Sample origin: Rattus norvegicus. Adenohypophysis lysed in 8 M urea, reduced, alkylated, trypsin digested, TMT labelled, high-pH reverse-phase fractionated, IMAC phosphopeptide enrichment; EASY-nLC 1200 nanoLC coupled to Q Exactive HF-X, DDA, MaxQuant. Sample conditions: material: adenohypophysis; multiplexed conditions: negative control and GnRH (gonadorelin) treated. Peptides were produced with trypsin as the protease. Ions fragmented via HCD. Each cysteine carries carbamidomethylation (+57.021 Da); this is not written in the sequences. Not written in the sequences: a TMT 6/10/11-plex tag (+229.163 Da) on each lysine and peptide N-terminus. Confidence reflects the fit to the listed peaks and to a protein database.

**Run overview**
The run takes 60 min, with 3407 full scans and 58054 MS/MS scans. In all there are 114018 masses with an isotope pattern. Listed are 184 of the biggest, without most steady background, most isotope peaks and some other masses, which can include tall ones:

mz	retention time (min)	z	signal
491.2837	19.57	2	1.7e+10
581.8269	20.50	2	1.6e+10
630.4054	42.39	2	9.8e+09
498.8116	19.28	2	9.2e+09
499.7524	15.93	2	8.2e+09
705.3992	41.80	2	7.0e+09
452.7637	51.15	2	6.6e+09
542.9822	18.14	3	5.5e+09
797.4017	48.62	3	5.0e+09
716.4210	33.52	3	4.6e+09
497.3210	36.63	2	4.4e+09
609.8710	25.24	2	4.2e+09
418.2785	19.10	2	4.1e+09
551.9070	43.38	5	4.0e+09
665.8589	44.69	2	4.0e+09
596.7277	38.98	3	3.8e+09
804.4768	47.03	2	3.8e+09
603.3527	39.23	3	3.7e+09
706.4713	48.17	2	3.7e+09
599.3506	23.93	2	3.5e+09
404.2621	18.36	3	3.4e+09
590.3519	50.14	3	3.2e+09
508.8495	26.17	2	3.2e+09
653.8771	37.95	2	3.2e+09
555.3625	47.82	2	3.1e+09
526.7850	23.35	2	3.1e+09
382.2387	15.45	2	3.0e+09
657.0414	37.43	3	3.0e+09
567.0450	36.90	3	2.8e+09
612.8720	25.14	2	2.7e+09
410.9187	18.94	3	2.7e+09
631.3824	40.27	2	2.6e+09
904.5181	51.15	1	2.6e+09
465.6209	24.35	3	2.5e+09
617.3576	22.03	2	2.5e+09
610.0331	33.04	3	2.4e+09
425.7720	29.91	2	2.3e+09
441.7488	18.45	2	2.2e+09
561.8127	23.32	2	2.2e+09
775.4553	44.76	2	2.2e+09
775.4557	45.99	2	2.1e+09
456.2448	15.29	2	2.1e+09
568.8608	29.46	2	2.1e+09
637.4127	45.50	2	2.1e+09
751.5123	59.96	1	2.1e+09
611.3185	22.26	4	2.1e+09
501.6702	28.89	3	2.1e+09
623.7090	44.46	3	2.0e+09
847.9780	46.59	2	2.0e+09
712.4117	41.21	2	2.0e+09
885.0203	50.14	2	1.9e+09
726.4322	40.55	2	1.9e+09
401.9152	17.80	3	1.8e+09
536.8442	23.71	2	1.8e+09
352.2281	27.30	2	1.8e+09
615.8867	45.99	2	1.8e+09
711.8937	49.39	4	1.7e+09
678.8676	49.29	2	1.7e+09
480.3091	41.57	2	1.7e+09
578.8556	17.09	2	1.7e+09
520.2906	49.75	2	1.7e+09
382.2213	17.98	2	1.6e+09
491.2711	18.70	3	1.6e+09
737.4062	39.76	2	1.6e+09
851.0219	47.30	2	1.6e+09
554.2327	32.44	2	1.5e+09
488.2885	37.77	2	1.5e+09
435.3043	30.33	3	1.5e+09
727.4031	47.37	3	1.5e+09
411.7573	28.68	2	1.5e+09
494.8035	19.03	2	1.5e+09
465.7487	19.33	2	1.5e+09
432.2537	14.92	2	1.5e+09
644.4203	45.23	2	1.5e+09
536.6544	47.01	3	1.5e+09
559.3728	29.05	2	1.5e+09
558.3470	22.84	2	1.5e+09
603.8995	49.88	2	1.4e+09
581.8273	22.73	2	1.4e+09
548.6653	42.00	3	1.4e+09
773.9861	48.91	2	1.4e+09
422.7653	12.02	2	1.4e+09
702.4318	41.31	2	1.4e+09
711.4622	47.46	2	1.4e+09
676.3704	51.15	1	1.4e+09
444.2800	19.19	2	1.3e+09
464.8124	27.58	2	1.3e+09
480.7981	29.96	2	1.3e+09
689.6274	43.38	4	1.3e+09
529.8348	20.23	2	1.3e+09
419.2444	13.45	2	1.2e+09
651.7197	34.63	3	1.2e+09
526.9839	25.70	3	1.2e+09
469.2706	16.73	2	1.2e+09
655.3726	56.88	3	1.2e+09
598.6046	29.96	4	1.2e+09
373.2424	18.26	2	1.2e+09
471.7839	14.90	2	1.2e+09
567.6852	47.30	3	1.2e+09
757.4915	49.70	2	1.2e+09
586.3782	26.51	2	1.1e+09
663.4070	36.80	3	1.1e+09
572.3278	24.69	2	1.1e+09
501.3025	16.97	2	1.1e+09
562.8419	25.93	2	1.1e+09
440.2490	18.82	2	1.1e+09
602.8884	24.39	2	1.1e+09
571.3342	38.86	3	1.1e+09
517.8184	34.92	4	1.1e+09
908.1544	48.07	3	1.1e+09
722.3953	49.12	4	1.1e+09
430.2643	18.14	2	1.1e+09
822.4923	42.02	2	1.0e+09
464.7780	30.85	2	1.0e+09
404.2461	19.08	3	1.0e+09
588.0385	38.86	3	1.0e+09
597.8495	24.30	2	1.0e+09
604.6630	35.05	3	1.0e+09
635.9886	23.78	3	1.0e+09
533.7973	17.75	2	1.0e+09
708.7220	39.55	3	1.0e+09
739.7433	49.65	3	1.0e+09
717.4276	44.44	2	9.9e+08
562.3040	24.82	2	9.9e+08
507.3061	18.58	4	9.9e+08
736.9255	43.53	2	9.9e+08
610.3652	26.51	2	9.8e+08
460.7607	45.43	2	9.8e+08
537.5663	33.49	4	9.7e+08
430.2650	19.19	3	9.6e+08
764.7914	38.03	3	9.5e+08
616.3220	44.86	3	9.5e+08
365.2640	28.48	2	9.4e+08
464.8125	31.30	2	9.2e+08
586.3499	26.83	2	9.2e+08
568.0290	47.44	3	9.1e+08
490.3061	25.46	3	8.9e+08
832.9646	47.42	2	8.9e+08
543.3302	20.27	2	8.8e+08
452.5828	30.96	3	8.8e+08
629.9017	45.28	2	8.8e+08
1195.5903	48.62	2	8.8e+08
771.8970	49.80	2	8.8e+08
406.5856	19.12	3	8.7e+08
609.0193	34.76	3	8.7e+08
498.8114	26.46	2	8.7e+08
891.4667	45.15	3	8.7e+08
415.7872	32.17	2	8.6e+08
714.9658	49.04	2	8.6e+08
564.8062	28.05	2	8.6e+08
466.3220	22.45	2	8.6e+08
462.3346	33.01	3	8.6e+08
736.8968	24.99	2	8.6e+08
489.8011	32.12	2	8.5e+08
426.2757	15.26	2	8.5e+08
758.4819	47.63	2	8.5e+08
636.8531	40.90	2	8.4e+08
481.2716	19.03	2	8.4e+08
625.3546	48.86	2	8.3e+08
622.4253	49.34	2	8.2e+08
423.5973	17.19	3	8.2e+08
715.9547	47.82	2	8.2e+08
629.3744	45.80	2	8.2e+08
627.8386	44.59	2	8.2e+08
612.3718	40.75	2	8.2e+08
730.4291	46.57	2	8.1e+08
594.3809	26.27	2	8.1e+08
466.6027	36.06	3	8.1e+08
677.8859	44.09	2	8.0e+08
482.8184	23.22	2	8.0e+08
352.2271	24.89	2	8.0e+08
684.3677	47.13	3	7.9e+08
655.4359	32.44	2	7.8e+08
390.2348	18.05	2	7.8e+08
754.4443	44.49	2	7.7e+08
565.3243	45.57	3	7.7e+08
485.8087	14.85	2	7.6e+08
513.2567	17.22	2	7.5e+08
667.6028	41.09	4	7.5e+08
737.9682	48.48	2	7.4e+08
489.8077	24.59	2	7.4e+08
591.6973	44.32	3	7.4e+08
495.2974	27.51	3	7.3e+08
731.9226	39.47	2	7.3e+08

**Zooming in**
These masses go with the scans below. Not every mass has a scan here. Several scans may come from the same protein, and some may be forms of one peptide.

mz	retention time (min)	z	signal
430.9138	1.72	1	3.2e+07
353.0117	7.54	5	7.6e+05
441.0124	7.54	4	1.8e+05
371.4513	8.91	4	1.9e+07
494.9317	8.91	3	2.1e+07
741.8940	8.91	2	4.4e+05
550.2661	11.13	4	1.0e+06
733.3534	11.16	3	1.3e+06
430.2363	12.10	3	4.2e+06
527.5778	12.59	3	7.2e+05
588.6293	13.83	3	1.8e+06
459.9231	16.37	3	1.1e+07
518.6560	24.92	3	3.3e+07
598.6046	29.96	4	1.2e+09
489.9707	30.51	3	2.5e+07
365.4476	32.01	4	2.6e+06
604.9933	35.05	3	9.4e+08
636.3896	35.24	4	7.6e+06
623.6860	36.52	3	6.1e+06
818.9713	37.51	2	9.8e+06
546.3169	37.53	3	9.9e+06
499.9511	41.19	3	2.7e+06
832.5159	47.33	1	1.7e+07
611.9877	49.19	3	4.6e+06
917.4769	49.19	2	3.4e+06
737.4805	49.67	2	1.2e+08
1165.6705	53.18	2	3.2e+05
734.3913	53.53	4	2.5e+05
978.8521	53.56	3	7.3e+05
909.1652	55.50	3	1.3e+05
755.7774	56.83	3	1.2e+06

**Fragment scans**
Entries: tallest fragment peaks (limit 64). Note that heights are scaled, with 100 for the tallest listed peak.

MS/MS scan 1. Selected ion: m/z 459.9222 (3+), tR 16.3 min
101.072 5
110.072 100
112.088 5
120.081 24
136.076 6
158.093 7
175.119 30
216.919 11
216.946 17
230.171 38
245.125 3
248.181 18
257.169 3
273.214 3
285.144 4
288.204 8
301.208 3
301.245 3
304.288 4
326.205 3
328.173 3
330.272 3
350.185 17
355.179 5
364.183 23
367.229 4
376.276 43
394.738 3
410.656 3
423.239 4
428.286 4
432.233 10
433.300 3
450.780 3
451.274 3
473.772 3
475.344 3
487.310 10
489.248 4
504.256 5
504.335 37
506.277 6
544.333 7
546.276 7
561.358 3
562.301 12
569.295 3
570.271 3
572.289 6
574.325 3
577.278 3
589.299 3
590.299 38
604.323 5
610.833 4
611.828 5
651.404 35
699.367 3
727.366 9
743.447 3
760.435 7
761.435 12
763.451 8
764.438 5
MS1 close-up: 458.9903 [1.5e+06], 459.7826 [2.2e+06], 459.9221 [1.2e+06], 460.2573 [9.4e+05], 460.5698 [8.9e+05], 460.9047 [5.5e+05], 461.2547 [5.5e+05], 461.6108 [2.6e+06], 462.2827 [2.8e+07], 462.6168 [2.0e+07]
Candidate: SDGTHFQK, probability 0.99
Marked peaks: 101.072 is imm Q, 110.072 is imm H, 120.081 is imm F, 230.171 is tag ion, 326.205 is y3++, 355.179 is b5-H2O++, 364.183 is b5++, 376.276 is y1, 394.738 is y4++, 432.233 is b2, 473.772 is y6++, 487.310 is y2-NH3, 489.248 is b3, 504.335 is y2, 562.301 is a4, 572.289 is b4-H2O, 590.299 is b4, 651.404 is y3, 699.367 is a5, 727.366 is b5

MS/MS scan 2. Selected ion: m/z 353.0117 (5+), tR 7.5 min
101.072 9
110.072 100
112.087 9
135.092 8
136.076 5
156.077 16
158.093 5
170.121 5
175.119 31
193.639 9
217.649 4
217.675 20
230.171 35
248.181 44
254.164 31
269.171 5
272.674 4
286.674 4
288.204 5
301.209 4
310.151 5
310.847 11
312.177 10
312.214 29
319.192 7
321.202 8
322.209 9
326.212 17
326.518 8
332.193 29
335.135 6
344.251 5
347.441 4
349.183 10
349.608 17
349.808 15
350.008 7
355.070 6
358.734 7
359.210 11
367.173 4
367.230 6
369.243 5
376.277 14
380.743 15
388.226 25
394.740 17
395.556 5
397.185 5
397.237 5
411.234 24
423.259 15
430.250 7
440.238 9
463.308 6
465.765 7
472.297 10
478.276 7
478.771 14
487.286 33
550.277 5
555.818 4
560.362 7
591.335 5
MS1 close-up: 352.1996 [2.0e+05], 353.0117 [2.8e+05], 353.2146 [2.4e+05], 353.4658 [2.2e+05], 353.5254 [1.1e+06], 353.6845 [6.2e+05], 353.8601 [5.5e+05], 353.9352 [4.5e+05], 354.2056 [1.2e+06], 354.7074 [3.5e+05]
Candidate: RPPAHQERPSK, probability 0.99
Marked peaks: 101.072 is imm Q, 110.072 is imm H, 112.087 is imm R-NH3, 193.639 is b1++, 230.171 is tag ion, 326.212 is b4++, 349.608 is precursor-NH3^5, 349.808 is precursor-NH3^5 isotope, 350.008 is precursor-NH3^5 2nd isotope, 358.734 is y4++, 376.277 is y1, 394.740 is b5++, 423.259 is y5++, 463.308 is y2, 478.276 is y6-H2O++, 478.771 is y6-NH3++, 487.286 is y6++, 555.818 is y7++, 560.362 is y3, 591.335 is y8++

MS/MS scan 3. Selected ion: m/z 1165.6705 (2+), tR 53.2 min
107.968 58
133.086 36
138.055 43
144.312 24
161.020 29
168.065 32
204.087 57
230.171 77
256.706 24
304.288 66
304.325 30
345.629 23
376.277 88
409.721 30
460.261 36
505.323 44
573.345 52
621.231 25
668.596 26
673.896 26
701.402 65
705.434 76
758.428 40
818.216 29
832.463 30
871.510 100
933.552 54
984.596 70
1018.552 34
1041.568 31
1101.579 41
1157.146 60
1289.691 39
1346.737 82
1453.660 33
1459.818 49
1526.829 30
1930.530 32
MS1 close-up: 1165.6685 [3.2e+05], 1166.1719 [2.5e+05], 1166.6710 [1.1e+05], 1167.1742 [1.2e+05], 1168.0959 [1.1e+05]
Candidate: TELQGLIGQLDEVSLEK, probability 0.99
Marked peaks: 230.171 is tag ion, 376.277 is y1, 460.261 is b2, 505.323 is y2, 573.345 is b3, 701.402 is b4, 705.434 is y4, 758.428 is b5, 871.510 is b6, 933.552 is y6, 984.596 is b7, 1157.146 is precursor-NH3++, 1346.737 is y10, 1459.818 is y11, 1526.829 is b12

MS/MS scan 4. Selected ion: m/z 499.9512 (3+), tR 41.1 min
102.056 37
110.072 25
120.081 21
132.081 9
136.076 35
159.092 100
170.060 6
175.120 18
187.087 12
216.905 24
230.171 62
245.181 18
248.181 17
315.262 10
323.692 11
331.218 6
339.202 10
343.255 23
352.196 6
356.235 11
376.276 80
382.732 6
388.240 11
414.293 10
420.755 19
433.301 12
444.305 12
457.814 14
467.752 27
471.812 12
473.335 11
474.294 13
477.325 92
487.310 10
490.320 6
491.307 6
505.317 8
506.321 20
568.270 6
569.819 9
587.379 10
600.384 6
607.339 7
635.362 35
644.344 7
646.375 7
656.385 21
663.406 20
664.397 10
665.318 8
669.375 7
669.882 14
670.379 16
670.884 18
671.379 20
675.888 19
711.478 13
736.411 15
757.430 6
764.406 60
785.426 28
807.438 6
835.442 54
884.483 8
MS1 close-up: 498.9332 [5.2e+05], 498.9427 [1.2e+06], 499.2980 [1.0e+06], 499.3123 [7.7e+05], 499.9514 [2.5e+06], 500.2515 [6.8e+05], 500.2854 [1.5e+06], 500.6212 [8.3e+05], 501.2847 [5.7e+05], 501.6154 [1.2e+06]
Candidate: IYEEAWTK, probability 0.99
Marked peaks: 102.056 is imm E, 136.076 is imm Y, 159.092 is imm W, 230.171 is tag ion, 315.262 is a1, 323.692 is y3-NH3++, 343.255 is b1, 376.276 is y1, 477.325 is y2, 506.321 is b2, 635.362 is b3, 646.375 is y3-NH3, 663.406 is y3, 736.411 is a4, 764.406 is b4, 835.442 is b5

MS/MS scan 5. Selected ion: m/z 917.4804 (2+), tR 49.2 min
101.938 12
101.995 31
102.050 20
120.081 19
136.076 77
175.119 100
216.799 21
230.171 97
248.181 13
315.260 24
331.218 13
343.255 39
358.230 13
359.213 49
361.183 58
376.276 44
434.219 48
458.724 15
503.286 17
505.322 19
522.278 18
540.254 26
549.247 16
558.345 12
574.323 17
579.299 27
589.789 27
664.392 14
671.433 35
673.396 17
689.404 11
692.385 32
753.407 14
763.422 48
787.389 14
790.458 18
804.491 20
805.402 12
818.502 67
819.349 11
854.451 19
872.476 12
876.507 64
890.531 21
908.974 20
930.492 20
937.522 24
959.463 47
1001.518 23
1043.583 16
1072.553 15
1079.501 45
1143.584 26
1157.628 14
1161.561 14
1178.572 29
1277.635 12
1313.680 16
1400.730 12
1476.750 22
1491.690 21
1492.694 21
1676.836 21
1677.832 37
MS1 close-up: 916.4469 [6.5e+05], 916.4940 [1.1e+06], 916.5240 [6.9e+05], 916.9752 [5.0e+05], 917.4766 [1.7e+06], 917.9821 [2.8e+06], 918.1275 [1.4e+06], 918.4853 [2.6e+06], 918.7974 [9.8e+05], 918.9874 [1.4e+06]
Candidate: ICAVQEIIEDCVR, probability 0.99
Marked peaks: 175.119 is y1, 230.171 is tag ion, 315.260 is a1, 343.255 is b1, 434.219 is y3, 503.286 is b2, 549.247 is y4, 574.323 is b3, 673.396 is b4, 930.492 is b6, 1043.583 is b7, 1161.561 is y9, 1400.730 is b10, 1491.690 is y12, 1492.694 is y12 isotope

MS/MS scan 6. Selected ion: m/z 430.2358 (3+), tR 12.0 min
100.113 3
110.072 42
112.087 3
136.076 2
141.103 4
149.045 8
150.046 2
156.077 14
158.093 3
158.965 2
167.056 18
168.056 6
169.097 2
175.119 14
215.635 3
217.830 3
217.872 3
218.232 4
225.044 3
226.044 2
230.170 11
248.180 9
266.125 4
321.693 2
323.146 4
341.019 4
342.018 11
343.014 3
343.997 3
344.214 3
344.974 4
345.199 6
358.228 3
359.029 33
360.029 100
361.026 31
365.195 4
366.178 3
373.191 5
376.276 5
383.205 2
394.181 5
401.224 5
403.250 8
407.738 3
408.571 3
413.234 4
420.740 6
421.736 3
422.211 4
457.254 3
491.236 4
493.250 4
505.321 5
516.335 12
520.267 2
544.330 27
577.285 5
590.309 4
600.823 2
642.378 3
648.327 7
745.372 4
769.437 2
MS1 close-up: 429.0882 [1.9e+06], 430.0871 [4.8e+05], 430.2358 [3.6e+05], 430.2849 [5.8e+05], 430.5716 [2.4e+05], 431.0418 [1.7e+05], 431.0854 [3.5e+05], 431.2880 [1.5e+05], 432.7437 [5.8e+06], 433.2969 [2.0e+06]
Candidate: GGSLPAGHQVH, probability 0.99
Marked peaks: 110.072 is imm H, 156.077 is y1, 230.170 is tag ion, 266.125 is internal AGH, 323.146 is internal GHQ, 344.214 is b2, 365.195 is y3-H2O, 366.178 is y3-NH3, 373.191 is y7++, 383.205 is y3, 394.181 is internal AGHQ, 403.250 is a3, 413.234 is b3-H2O, 491.236 is internal PAGHQ, 493.250 is y10-NH3++, 516.335 is a4, 520.267 is y4, 544.330 is b4, 577.285 is y5, 590.309 is internal PAGHQV, 648.327 is y6, 745.372 is y7, 769.437 is b7

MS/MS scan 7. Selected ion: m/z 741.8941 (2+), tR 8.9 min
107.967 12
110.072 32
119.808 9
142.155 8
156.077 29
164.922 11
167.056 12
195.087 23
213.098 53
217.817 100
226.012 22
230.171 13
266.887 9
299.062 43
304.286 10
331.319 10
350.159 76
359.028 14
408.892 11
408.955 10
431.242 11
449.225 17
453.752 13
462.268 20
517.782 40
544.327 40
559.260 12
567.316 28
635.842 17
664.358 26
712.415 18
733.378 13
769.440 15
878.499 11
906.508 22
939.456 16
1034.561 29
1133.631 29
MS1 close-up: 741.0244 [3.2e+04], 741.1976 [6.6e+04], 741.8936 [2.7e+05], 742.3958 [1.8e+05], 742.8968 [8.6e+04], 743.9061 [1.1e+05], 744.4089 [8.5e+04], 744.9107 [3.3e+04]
Relative to scan 6, the neutral mass is about 194.09 Da heavier. The peaks in common include that scan's b4, b7 and y1. Moved by the same mass: scan 6's y7 to 939.456 (y9 here).
Candidate: GGSLPAGHQVHGH, probability 0.99
Marked peaks: 110.072 is imm H, 156.077 is y1, 195.087 is y2-H2O, 213.098 is y2, 230.171 is tag ion, 350.159 is y3, 431.242 is b3, 449.225 is y4, 453.752 is b8++, 517.782 is b9++, 544.327 is b4, 567.316 is b10++, 635.842 is b11++, 664.358 is b12++, 712.415 is b6, 733.378 is precursor-NH3++, 769.440 is b7, 878.499 is a8, 906.508 is b8, 939.456 is y9, 1034.561 is b9, 1133.631 is b10

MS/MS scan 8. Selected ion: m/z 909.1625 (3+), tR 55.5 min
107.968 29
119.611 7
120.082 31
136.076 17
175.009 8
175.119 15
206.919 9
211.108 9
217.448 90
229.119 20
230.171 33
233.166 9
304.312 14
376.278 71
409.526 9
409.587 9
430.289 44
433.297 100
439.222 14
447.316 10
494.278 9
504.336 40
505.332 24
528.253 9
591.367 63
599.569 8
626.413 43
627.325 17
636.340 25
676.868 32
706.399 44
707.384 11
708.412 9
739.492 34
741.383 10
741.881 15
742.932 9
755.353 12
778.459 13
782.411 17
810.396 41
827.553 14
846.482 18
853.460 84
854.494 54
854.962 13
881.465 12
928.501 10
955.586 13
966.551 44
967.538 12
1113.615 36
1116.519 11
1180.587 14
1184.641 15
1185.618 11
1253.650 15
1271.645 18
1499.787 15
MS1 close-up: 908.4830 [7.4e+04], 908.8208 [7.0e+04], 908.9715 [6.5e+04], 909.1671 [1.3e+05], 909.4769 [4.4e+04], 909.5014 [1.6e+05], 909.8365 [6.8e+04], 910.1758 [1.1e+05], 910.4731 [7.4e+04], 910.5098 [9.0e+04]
Candidate: TVPVLDTNDSVELFIFDSAGK, probability 0.99
Marked peaks: 120.082 is imm F, 229.119 is internal LD, 230.171 is tag ion, 376.278 is y1, 430.289 is b2, 433.297 is y2, 504.336 is y3, 591.367 is y4, 626.413 is b4, 706.399 is y5, 739.492 is b5, 853.460 is y6, 966.551 is y7, 1113.615 is y8, 1184.641 is b9, 1253.650 is b10-H2O, 1499.787 is b12

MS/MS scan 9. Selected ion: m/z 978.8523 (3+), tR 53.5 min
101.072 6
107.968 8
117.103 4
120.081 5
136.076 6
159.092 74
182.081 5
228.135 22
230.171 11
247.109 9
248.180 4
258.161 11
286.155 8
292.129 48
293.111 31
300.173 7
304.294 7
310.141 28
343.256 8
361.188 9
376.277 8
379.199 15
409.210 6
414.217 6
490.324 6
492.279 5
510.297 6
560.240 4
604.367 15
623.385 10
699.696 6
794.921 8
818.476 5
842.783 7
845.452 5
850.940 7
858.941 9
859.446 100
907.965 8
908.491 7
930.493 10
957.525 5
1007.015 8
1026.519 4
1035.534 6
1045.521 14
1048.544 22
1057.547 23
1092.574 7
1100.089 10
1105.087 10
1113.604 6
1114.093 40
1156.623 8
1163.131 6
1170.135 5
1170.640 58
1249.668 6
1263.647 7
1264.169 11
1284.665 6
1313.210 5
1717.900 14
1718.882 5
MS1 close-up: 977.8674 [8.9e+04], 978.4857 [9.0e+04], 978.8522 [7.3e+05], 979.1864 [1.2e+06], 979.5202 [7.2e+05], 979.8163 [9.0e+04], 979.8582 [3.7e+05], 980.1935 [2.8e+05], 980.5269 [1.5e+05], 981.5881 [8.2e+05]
Candidate: LFNPNDDGKEEPPTTLLWVQY, probability 0.99
Marked peaks: 101.072 is imm Q, 120.081 is imm F, 136.076 is imm Y, 159.092 is imm W, 182.081 is y1, 228.135 is internal VQ, 230.171 is tag ion, 258.161 is internal WV-CO, 286.155 is internal WV, 292.129 is y2-H2O, 293.111 is y2-NH3, 300.173 is internal LW, 310.141 is y2, 343.256 is b1, 409.210 is y3, 414.217 is internal WVQ, 490.324 is b2, 510.297 is internal PPTTL, 604.367 is b3, 794.921 is b10++, 850.940 is b11-NH3++, 859.446 is b11++, 907.965 is b12++, 908.491 is y13-NH3++, 930.493 is b6, 1007.015 is b14++, 1045.521 is b7, 1048.544 is b15-H2O++, 1057.547 is b15++, 1105.087 is b16-H2O++, 1114.093 is b16++, 1170.640 is b17++, 1313.210 is b19++, 1717.900 is b11

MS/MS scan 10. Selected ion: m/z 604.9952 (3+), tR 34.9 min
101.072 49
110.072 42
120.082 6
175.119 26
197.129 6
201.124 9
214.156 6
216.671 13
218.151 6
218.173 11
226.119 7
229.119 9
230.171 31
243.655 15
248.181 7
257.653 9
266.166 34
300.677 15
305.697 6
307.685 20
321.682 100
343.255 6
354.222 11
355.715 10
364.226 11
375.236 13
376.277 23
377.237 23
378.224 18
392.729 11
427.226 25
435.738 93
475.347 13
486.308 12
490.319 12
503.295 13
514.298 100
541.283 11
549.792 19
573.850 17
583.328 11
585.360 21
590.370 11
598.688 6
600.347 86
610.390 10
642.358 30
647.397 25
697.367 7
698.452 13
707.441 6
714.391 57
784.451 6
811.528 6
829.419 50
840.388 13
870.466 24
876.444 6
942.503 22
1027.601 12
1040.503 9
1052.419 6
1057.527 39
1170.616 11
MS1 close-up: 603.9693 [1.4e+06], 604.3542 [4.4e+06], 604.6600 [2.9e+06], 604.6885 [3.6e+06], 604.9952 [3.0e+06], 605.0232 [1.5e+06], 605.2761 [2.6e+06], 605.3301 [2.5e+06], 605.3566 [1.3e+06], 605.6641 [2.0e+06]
Candidate: FHQLDIDNPQSIR at M+1, probability 0.90
Marked peaks: 101.072 is imm Q, 110.072 is imm H, 120.082 is imm F, 175.119 is y1, 201.124 is internal SI, 226.119 is internal PQ, 229.119 is internal LD, 230.171 is tag ion, 257.653 is b2++, 300.677 is y5++, 321.682 is b3++, 375.236 is y3, 377.237 is b1, 378.224 is b4++, 427.226 is b5-NH3++, 435.738 is b5++, 486.308 is a2, 503.295 is y4, 514.298 is b2, 541.283 is b7-NH3++, 549.792 is b7++, 600.347 is y5, 642.358 is b3, 697.367 is y6-NH3, 714.391 is y6, 829.419 is y7, 870.466 is b5, 942.503 is y8, 1040.503 is y9-NH3, 1057.527 is y9, 1170.616 is y10

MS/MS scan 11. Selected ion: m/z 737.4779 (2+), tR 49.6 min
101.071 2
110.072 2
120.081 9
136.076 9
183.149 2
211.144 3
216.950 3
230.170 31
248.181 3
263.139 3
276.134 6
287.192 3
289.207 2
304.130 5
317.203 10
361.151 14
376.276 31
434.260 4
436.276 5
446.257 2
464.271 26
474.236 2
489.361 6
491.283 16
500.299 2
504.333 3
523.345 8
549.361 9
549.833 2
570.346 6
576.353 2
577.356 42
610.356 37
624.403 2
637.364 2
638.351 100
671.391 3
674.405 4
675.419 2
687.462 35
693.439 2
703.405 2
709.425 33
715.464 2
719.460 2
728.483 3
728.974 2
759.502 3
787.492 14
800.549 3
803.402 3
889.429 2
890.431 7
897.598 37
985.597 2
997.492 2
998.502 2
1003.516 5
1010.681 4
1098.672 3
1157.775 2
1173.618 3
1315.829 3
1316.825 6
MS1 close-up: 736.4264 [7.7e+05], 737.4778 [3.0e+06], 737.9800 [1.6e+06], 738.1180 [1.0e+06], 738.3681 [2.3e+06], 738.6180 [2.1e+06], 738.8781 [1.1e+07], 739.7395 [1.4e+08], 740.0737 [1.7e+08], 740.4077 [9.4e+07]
Candidate: SFLPLPTIK, probability 0.99
Marked peaks: 120.081 is imm F, 183.149 is internal LP-CO, 211.144 is internal LP, 230.170 is tag ion, 289.207 is a1, 317.203 is b1, 376.276 is y1, 436.276 is a2, 446.257 is b2-H2O, 464.271 is b2, 489.361 is y2, 549.361 is a3, 577.356 is b3, 674.405 is b4, 687.462 is y4, 759.502 is a5, 787.492 is b5, 800.549 is y5, 897.598 is y6, 985.597 is b7, 1010.681 is y7, 1098.672 is b8

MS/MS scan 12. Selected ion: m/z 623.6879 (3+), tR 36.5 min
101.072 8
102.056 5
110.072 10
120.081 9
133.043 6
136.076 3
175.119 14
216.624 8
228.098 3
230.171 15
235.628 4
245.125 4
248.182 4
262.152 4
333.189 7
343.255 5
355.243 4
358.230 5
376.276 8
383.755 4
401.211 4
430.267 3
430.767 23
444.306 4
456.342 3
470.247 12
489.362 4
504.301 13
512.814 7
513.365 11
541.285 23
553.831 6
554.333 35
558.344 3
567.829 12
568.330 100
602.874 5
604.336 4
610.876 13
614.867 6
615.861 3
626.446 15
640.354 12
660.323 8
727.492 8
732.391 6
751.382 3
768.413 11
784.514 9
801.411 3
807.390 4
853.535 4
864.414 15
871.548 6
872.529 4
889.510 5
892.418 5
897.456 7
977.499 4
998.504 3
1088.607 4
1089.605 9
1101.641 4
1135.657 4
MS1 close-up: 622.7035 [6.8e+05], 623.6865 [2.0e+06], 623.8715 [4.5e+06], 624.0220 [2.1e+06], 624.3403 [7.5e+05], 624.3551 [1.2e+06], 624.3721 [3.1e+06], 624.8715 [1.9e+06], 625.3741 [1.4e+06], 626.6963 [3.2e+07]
Candidate: LLGLTGSTEQVAHASR, probability 0.99
Marked peaks: 101.072 is imm Q, 102.056 is imm E, 110.072 is imm H, 175.119 is y1, 230.171 is tag ion, 235.628 is y4++, 245.125 is y2-NH3, 262.152 is y2, 333.189 is y3, 343.255 is b1, 456.342 is b2, 470.247 is y4, 513.365 is b3, 541.285 is y5, 626.446 is b4, 640.354 is y6, 727.492 is b5, 751.382 is y7-NH3, 768.413 is y7, 784.514 is b6, 853.535 is b7-H2O, 871.548 is b7, 897.456 is y8, 998.504 is y9, 1101.641 is b9

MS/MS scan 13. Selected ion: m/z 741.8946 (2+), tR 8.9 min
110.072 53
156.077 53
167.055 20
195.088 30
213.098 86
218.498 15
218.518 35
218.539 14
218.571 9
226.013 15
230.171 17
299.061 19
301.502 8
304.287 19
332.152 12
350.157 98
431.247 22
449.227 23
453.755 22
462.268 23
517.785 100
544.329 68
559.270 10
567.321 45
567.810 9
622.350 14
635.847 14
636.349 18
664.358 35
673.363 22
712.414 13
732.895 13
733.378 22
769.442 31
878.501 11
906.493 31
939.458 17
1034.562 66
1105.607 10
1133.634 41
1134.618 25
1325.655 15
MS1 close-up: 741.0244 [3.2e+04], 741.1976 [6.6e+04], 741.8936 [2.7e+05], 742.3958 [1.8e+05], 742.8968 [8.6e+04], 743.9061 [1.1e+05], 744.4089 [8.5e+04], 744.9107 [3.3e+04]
The same precursor as scan 7 and at about the same time. Shared peaks include that scan's b10++, b11++, b12++, y1, y2, y3, y4 and y9.
Candidate: GGSLPAGHQVHGH, probability 0.99
Marked peaks: 110.072 is imm H, 156.077 is y1, 195.088 is y2-H2O, 213.098 is y2, 230.171 is tag ion, 350.157 is y3, 431.247 is b3, 449.227 is y4, 453.755 is b8++, 517.785 is b9++, 544.329 is b4, 567.321 is b10++, 635.847 is b11++, 636.349 is b11++ isotope, 664.358 is b12++, 712.414 is b6, 732.895 is precursor-H2O++, 733.378 is precursor-NH3++, 769.442 is b7, 878.501 is a8, 906.493 is b8, 939.458 is y9, 1034.562 is b9, 1133.634 is b10

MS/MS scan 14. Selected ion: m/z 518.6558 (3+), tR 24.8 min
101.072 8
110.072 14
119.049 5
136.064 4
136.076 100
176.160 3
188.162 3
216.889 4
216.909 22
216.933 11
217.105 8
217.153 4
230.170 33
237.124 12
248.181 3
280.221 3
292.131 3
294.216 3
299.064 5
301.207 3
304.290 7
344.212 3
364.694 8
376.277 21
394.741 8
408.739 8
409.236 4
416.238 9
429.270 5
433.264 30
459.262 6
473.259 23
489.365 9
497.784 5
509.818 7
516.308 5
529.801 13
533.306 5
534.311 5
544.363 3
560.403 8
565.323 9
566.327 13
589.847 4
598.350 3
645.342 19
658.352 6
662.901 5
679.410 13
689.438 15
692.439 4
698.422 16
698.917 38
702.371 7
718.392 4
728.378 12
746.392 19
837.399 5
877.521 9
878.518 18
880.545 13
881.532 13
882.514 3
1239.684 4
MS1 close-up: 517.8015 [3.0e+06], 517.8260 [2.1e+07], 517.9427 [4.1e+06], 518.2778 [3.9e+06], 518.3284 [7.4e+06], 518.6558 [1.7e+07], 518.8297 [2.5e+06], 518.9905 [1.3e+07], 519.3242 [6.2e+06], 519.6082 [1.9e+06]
Candidate: KYDEAIK, probability 0.99
Marked peaks: 136.076 is imm Y, 230.170 is tag ion, 294.216 is b1++, 376.277 is y1, 433.264 is b3++, 489.365 is y2, 497.784 is b4++, 533.306 is b5++, 560.403 is y3, 589.847 is b6++, 689.438 is y4

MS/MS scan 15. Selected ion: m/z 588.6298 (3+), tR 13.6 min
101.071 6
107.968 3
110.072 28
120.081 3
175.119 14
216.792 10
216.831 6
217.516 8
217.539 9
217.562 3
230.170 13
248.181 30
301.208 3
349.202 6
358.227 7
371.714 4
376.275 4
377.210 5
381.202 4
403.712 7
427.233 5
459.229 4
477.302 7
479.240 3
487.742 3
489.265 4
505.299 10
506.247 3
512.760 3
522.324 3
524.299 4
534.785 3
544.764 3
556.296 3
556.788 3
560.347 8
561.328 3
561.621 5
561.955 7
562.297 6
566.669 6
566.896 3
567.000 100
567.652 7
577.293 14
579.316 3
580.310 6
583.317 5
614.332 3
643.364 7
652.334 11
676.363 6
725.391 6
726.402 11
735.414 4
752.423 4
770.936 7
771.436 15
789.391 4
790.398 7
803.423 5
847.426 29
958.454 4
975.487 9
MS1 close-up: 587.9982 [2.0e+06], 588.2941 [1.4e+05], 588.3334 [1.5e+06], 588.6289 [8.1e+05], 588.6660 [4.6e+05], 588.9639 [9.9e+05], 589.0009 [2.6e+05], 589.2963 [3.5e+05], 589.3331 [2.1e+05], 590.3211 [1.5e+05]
Candidate: QFM(ox)HQGNVAETTR, probability 0.99
Marked peaks: 101.071 is imm Q, 110.072 is imm H, 120.081 is imm F, 175.119 is y1, 230.170 is tag ion, 358.227 is b1, 377.210 is y3, 459.229 is b5++, 477.302 is a2, 479.240 is y9-H2O++, 487.742 is b6++, 505.299 is b2, 544.764 is b7++, 577.293 is y5, 652.334 is b3, 676.363 is y6, 725.391 is b4-CH4SO, 789.391 is b4, 790.398 is y7, 847.426 is y8, 958.454 is y9-NH3, 975.487 is y9

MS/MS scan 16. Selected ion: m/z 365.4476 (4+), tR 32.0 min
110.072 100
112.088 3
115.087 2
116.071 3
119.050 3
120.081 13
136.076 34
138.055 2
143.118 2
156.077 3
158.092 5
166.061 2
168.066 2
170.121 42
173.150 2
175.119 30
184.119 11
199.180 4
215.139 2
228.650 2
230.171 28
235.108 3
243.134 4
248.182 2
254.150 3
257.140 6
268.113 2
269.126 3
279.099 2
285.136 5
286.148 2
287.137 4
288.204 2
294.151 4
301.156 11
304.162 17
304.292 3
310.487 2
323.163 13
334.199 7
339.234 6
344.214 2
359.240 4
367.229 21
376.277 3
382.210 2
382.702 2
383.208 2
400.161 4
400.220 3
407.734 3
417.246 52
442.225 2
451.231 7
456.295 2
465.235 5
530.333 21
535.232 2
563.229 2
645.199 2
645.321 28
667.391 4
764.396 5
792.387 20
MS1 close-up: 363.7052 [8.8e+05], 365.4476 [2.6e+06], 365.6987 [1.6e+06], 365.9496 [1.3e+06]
Candidate: HYDFHILER, probability 0.99
Marked peaks: 110.072 is imm H, 112.088 is imm R-NH3, 120.081 is imm F, 136.076 is imm Y, 158.092 is y1-NH3, 175.119 is y1, 184.119 is b1++, 215.139 is internal LE-CO, 230.171 is tag ion, 243.134 is internal LE, 257.140 is internal FH-CO, 279.099 is internal YD, 285.136 is internal FH, 286.148 is y2-H2O, 287.137 is y2-NH3, 304.162 is y2, 310.487 is b5+++, 323.163 is b3++, 334.199 is y5++, 339.234 is a1, 367.229 is b1, 400.161 is internal DFH, 400.220 is y3-NH3, 407.734 is y6++, 417.246 is y3, 530.333 is y4, 563.229 is internal YDFH, 645.321 is b3, 667.391 is y5, 764.396 is a4, 792.387 is b4

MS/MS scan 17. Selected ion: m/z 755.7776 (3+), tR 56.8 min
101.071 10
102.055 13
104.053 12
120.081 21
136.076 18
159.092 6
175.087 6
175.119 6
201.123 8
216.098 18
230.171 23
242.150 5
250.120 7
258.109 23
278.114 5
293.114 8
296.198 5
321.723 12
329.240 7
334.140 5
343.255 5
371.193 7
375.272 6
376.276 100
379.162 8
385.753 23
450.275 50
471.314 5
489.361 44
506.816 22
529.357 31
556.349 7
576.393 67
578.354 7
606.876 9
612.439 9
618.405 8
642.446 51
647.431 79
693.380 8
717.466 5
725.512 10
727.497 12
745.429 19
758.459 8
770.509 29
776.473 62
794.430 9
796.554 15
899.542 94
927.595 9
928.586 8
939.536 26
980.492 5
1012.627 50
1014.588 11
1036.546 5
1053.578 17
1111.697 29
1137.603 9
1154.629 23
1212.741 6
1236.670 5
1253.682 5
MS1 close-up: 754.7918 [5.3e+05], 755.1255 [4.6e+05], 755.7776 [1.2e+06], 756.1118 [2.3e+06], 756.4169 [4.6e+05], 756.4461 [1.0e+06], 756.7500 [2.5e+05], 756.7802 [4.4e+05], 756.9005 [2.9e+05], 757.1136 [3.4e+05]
Candidate: VSIIQELVTNYEASLK, probability 0.99
Marked peaks: 101.071 is imm Q, 102.055 is imm E, 136.076 is imm Y, 201.123 is internal SI, 216.098 is internal TN, 230.171 is tag ion, 242.150 is internal IQ, 250.120 is internal NY-CO, 258.109 is internal QE, 278.114 is internal NY, 293.114 is internal YE, 329.240 is b1, 371.193 is internal IQE, 376.276 is y1, 379.162 is internal TNY, 489.361 is y2, 529.357 is b3, 576.393 is y3, 642.446 is b4, 647.431 is y4, 758.459 is y5-H2O, 776.473 is y5, 899.542 is b6, 939.536 is y6, 1012.627 is b7, 1036.546 is y7-NH3, 1053.578 is y7, 1111.697 is b8, 1137.603 is y8-NH3, 1154.629 is y8, 1212.741 is b9, 1236.670 is y9-NH3

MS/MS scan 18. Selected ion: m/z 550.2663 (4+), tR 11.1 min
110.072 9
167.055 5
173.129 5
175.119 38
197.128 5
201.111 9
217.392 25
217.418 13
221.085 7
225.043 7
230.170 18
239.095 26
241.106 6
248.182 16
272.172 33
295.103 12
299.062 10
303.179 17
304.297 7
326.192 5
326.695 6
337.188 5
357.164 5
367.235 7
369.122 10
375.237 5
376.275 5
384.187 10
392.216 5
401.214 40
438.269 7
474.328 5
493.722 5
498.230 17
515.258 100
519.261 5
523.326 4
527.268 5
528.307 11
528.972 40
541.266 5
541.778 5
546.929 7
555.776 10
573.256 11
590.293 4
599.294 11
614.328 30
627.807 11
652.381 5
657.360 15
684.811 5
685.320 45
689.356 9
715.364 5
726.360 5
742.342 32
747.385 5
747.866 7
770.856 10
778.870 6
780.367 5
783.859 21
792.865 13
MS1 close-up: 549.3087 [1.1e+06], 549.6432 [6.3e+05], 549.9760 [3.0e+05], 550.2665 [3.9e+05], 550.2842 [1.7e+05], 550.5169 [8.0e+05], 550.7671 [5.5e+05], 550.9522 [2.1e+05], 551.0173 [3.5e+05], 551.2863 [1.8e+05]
Candidate: RHPLCCGSGDNTVNPER, probability 0.99
Marked peaks: 110.072 is imm H, 175.119 is y1, 201.111 is y3++, 230.170 is tag ion, 367.235 is b4++, 384.187 is y3-NH3, 401.214 is y3, 498.230 is y4-NH3, 515.258 is y4, 523.326 is b2, 527.268 is b6++, 555.776 is b7++, 573.256 is y11++, 590.293 is b8-H2O++, 599.294 is b8++, 614.328 is y5, 627.807 is b9++, 685.320 is b10++, 715.364 is y6, 742.342 is b11++, 783.859 is b12-H2O++, 792.865 is b12++

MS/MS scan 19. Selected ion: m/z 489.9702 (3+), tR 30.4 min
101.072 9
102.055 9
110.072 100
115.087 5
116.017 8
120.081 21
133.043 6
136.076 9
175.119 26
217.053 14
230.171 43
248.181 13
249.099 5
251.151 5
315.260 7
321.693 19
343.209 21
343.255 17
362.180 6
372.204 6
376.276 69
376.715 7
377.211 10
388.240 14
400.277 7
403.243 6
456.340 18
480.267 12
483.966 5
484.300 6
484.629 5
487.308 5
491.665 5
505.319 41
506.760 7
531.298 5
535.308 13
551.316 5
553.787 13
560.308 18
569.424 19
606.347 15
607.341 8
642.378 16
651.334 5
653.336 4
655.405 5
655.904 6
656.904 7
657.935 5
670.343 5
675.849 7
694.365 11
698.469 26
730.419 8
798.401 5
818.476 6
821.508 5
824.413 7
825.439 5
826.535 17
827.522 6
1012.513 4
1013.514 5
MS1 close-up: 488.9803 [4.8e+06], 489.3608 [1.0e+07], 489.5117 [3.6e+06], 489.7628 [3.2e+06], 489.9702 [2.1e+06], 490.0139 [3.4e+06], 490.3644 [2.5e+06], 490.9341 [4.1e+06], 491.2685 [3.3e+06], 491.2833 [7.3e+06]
Candidate: ILLEQHEK, probability 0.99
Marked peaks: 101.072 is imm Q, 102.055 is imm E, 110.072 is imm H, 230.171 is tag ion, 315.260 is a1, 321.693 is y3++, 343.255 is b1, 376.276 is y1, 376.715 is y4-H2O++, 377.211 is y4-NH3++, 456.340 is b2, 483.966 is precursor-H2O+++, 484.300 is precursor-H2O+++ isotope, 487.308 is y2-H2O, 505.319 is y2, 569.424 is b3, 642.378 is y3, 698.469 is b4

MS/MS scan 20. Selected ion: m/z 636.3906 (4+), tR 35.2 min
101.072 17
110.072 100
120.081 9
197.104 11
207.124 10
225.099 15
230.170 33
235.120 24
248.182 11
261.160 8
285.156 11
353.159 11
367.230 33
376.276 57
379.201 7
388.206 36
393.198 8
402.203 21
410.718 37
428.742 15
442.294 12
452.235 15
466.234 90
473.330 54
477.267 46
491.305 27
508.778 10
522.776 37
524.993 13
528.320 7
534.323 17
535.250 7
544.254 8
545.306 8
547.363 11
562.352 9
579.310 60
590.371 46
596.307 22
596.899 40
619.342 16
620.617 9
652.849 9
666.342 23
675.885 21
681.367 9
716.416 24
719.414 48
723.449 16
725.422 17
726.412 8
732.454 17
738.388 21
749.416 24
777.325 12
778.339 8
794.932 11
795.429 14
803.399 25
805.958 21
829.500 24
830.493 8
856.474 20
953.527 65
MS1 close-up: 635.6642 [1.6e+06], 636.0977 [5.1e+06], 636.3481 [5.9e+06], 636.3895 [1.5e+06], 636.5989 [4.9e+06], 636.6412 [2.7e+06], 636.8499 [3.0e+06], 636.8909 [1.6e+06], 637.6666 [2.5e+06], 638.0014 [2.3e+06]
Candidate: KPAQPLVPSSHLLNEPK, probability 0.98
Marked peaks: 101.072 is imm Q, 110.072 is imm H, 230.170 is tag ion, 376.276 is y1, 442.294 is b4++, 473.330 is y2, 534.323 is b11+++, 547.363 is b6++, 596.899 is b7++, 675.885 is y10++, 716.416 is y4, 723.449 is b10-H2O++, 725.422 is y11++, 732.454 is b10++, 829.500 is y5, 830.493 is y13++
Looks chimeric with: HPDSHQLFIGNLPHEVDK (4+, m/z 636.10): 491.305 is y2, 579.310 is b3, 590.371 is y3, 666.342 is b4, 719.414 is y4, 803.399 is b5, 856.474 is y5, 953.527 is y6

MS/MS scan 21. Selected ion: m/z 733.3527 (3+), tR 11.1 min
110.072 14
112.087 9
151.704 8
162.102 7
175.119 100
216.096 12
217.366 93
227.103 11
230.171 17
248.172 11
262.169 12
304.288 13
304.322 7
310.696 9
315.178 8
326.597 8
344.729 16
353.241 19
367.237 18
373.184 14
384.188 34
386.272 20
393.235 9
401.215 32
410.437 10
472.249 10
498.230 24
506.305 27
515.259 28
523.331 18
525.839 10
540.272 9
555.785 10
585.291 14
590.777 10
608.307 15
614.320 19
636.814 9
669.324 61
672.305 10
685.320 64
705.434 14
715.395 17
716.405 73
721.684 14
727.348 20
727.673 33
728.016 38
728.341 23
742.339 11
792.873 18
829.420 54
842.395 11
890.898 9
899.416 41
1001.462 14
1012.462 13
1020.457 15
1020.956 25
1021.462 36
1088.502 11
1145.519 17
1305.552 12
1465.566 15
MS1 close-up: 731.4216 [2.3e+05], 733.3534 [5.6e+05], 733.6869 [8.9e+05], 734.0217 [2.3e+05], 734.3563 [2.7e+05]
Same neutral mass as scan 18, at another charge and at about the same time. Recurring here: scan 18's b7++, b10++, b11++, b12++, y1, y3, y4 and y5.
Candidate: RHPLCCGSGDNTVNPER, probability 0.99
Marked peaks: 110.072 is imm H, 112.087 is imm R-NH3, 175.119 is y1, 216.096 is internal NT, 227.103 is internal PE, 230.171 is tag ion, 262.169 is b2++, 310.696 is b3++, 367.237 is b4++, 384.188 is y3-NH3, 386.272 is b1, 401.215 is y3, 498.230 is y4-NH3, 506.305 is b2-NH3, 515.259 is y4, 523.331 is b2, 555.785 is b7++, 590.777 is b8-NH3++, 614.320 is y5, 685.320 is b10++, 727.348 is precursor-H2O+++, 727.673 is precursor-NH3+++, 742.339 is b11++, 792.873 is b12++, 829.420 is y7, 842.395 is b13++, 890.898 is b14-NH3++, 899.416 is b14++, 1001.462 is y9, 1012.462 is b16++, 1088.502 is y10, 1145.519 is y11, 1305.552 is y12, 1465.566 is y13

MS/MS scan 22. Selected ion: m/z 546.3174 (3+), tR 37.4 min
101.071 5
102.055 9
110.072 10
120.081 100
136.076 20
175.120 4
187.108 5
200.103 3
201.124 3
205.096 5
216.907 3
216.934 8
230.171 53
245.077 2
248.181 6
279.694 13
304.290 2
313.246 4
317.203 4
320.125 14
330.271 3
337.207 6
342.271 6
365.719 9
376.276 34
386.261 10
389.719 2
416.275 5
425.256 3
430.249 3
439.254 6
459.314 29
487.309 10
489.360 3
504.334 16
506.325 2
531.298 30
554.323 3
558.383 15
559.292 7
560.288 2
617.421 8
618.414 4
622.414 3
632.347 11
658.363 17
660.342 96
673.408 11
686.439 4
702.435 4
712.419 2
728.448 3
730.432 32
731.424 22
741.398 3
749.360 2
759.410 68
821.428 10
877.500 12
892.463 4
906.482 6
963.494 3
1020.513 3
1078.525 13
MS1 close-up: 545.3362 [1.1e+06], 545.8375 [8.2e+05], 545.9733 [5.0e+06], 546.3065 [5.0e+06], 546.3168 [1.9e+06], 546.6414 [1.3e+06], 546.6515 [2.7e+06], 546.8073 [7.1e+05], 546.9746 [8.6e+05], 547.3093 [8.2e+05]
Candidate: AEEVYAQLQK, probability 0.99
Marked peaks: 101.071 is imm Q, 102.055 is imm E, 136.076 is imm Y, 230.171 is tag ion, 376.276 is y1, 430.249 is b2, 487.309 is y2-NH3, 504.334 is y2, 531.298 is a3, 559.292 is b3, 617.421 is y3, 658.363 is b4, 728.448 is y4-NH3, 821.428 is b5, 892.463 is b6, 1020.513 is b7

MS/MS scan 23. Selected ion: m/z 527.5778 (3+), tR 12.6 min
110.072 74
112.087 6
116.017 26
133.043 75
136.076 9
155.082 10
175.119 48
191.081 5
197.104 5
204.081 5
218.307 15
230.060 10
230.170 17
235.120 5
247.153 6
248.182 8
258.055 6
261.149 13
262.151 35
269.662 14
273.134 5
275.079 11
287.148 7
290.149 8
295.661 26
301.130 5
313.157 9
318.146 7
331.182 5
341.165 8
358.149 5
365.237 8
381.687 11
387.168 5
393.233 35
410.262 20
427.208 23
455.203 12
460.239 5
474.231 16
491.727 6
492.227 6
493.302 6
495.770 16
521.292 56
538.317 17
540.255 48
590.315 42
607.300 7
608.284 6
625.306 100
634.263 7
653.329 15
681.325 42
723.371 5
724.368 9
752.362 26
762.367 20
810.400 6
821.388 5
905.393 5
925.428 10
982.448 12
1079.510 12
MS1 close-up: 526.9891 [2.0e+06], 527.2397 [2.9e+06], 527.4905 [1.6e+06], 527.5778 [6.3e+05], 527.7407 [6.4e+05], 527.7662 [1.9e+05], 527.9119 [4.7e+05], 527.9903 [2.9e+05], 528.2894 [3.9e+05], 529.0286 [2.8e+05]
Candidate: VYACSHCPDSR, probability 0.95
Marked peaks: 110.072 is imm H, 112.087 is imm R-NH3, 133.043 is imm C(cam), 136.076 is imm Y, 175.119 is y1, 230.170 is tag ion, 262.151 is y2, 474.231 is y4, 634.263 is y5, 723.371 is b4, 810.400 is b5
Looks chimeric with: YQCACNPGYHPTHDR (4+, m/z 526.99): 290.149 is y2, 427.208 is y3, 521.292 is b2, 625.306 is y5, 681.325 is b3, 752.362 is b4, 762.367 is y6, 925.428 is y7, 982.448 is y8, 1079.510 is y9

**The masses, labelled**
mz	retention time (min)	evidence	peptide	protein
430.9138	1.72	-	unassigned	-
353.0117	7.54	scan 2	RPPAHQERPSK	Cc2d1b
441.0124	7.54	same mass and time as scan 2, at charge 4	RPPAHQERPSK	Cc2d1b
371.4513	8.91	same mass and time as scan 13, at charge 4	GGSLPAGHQVHGH	Hspg2
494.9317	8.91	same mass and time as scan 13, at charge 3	GGSLPAGHQVHGH	Hspg2
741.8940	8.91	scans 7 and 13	GGSLPAGHQVHGH	Hspg2
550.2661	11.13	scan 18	RHPLCCGSGDNTVNPER	R3hdm1
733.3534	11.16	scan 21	RHPLCCGSGDNTVNPER	R3hdm1
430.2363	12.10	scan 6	GGSLPAGHQVH	Hspg2
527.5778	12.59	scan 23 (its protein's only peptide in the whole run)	VYACSHCPDSR	Zfp532 (rests on one peptide)
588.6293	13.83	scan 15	QFM(ox)HQGNVAETTR	Cc2d1b
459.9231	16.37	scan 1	SDGTHFQK	Ift27
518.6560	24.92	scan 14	KYDEAIK	Naa15
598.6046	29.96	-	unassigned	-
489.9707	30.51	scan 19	ILLEQHEK	Cc2d1b
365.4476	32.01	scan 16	HYDFHILER	R3hdm1
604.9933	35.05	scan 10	FHQLDIDNPQSIR at M+1	Cbr1 (or a close relative)
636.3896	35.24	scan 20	KPAQPLVPSSHLLNEPK	Cc2d1b
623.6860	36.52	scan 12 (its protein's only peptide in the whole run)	LLGLTGSTEQVAHASR	Sco2 (rests on one peptide)
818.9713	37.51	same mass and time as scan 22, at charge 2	AEEVYAQLQK	Cc2d1b
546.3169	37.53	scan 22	AEEVYAQLQK	Cc2d1b
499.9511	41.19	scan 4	IYEEAWTK	Naa15
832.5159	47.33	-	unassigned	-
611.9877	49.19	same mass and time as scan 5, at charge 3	ICAVQEIIEDCVR	Bag5
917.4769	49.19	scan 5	ICAVQEIIEDCVR	Bag5
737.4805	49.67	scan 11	SFLPLPTIK	Hspg2
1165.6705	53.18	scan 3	TELQGLIGQLDEVSLEK	Bag5
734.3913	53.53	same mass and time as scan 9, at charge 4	LFNPNDDGKEEPPTTLLWVQY	Naa15
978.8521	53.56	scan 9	LFNPNDDGKEEPPTTLLWVQY	Naa15
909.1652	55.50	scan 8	TVPVLDTNDSVELFIFDSAGK	Ift27
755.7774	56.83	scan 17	VSIIQELVTNYEASLK	a variant or close relative of Naa15

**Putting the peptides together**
- Scans 1 and 8: 2 peptides of Intraflagellar transport 27 (Ift27, A0A8I5ZYK4). These scans cover residues 80-87 and 101-121 of its 239 residues.
- Scans 2, 15, 19, 20 and 22: 5 peptides of Coiled-coil and C2 domain-containing protein 1B (Cc2d1b, Q5FVK6). These scans cover residues 231-241, 497-513, 608-625 and 632-644 of its 850 residues.
- Scans 3 and 5: 2 peptides of BAG family molecular chaperone regulator 5 (Bag5, Q5QJC9). These scans cover residues 156-168 and 308-324 of its 447 residues.
- Scans 4, 9, 14 and 17: 4 peptides of N(alpha)-acetyltransferase 15, NatA auxiliary subunit (Naa15, D3ZD89) or of its close relatives.
- Scans 6, 7, 11 and 13: 3 peptides of Basement membrane-specific heparan sulfate proteoglycan core protein (Hspg2, A0A8I6ASH2). These scans cover residues 2862-2874 and 3669-3677 of its 4387 residues.
- Scans 16, 18 and 21: 2 peptides of R3H domain containing 1 (R3hdm1, F1LNT3). These scans cover residues 1061-1077 and 1121-1129 of its 1133 residues.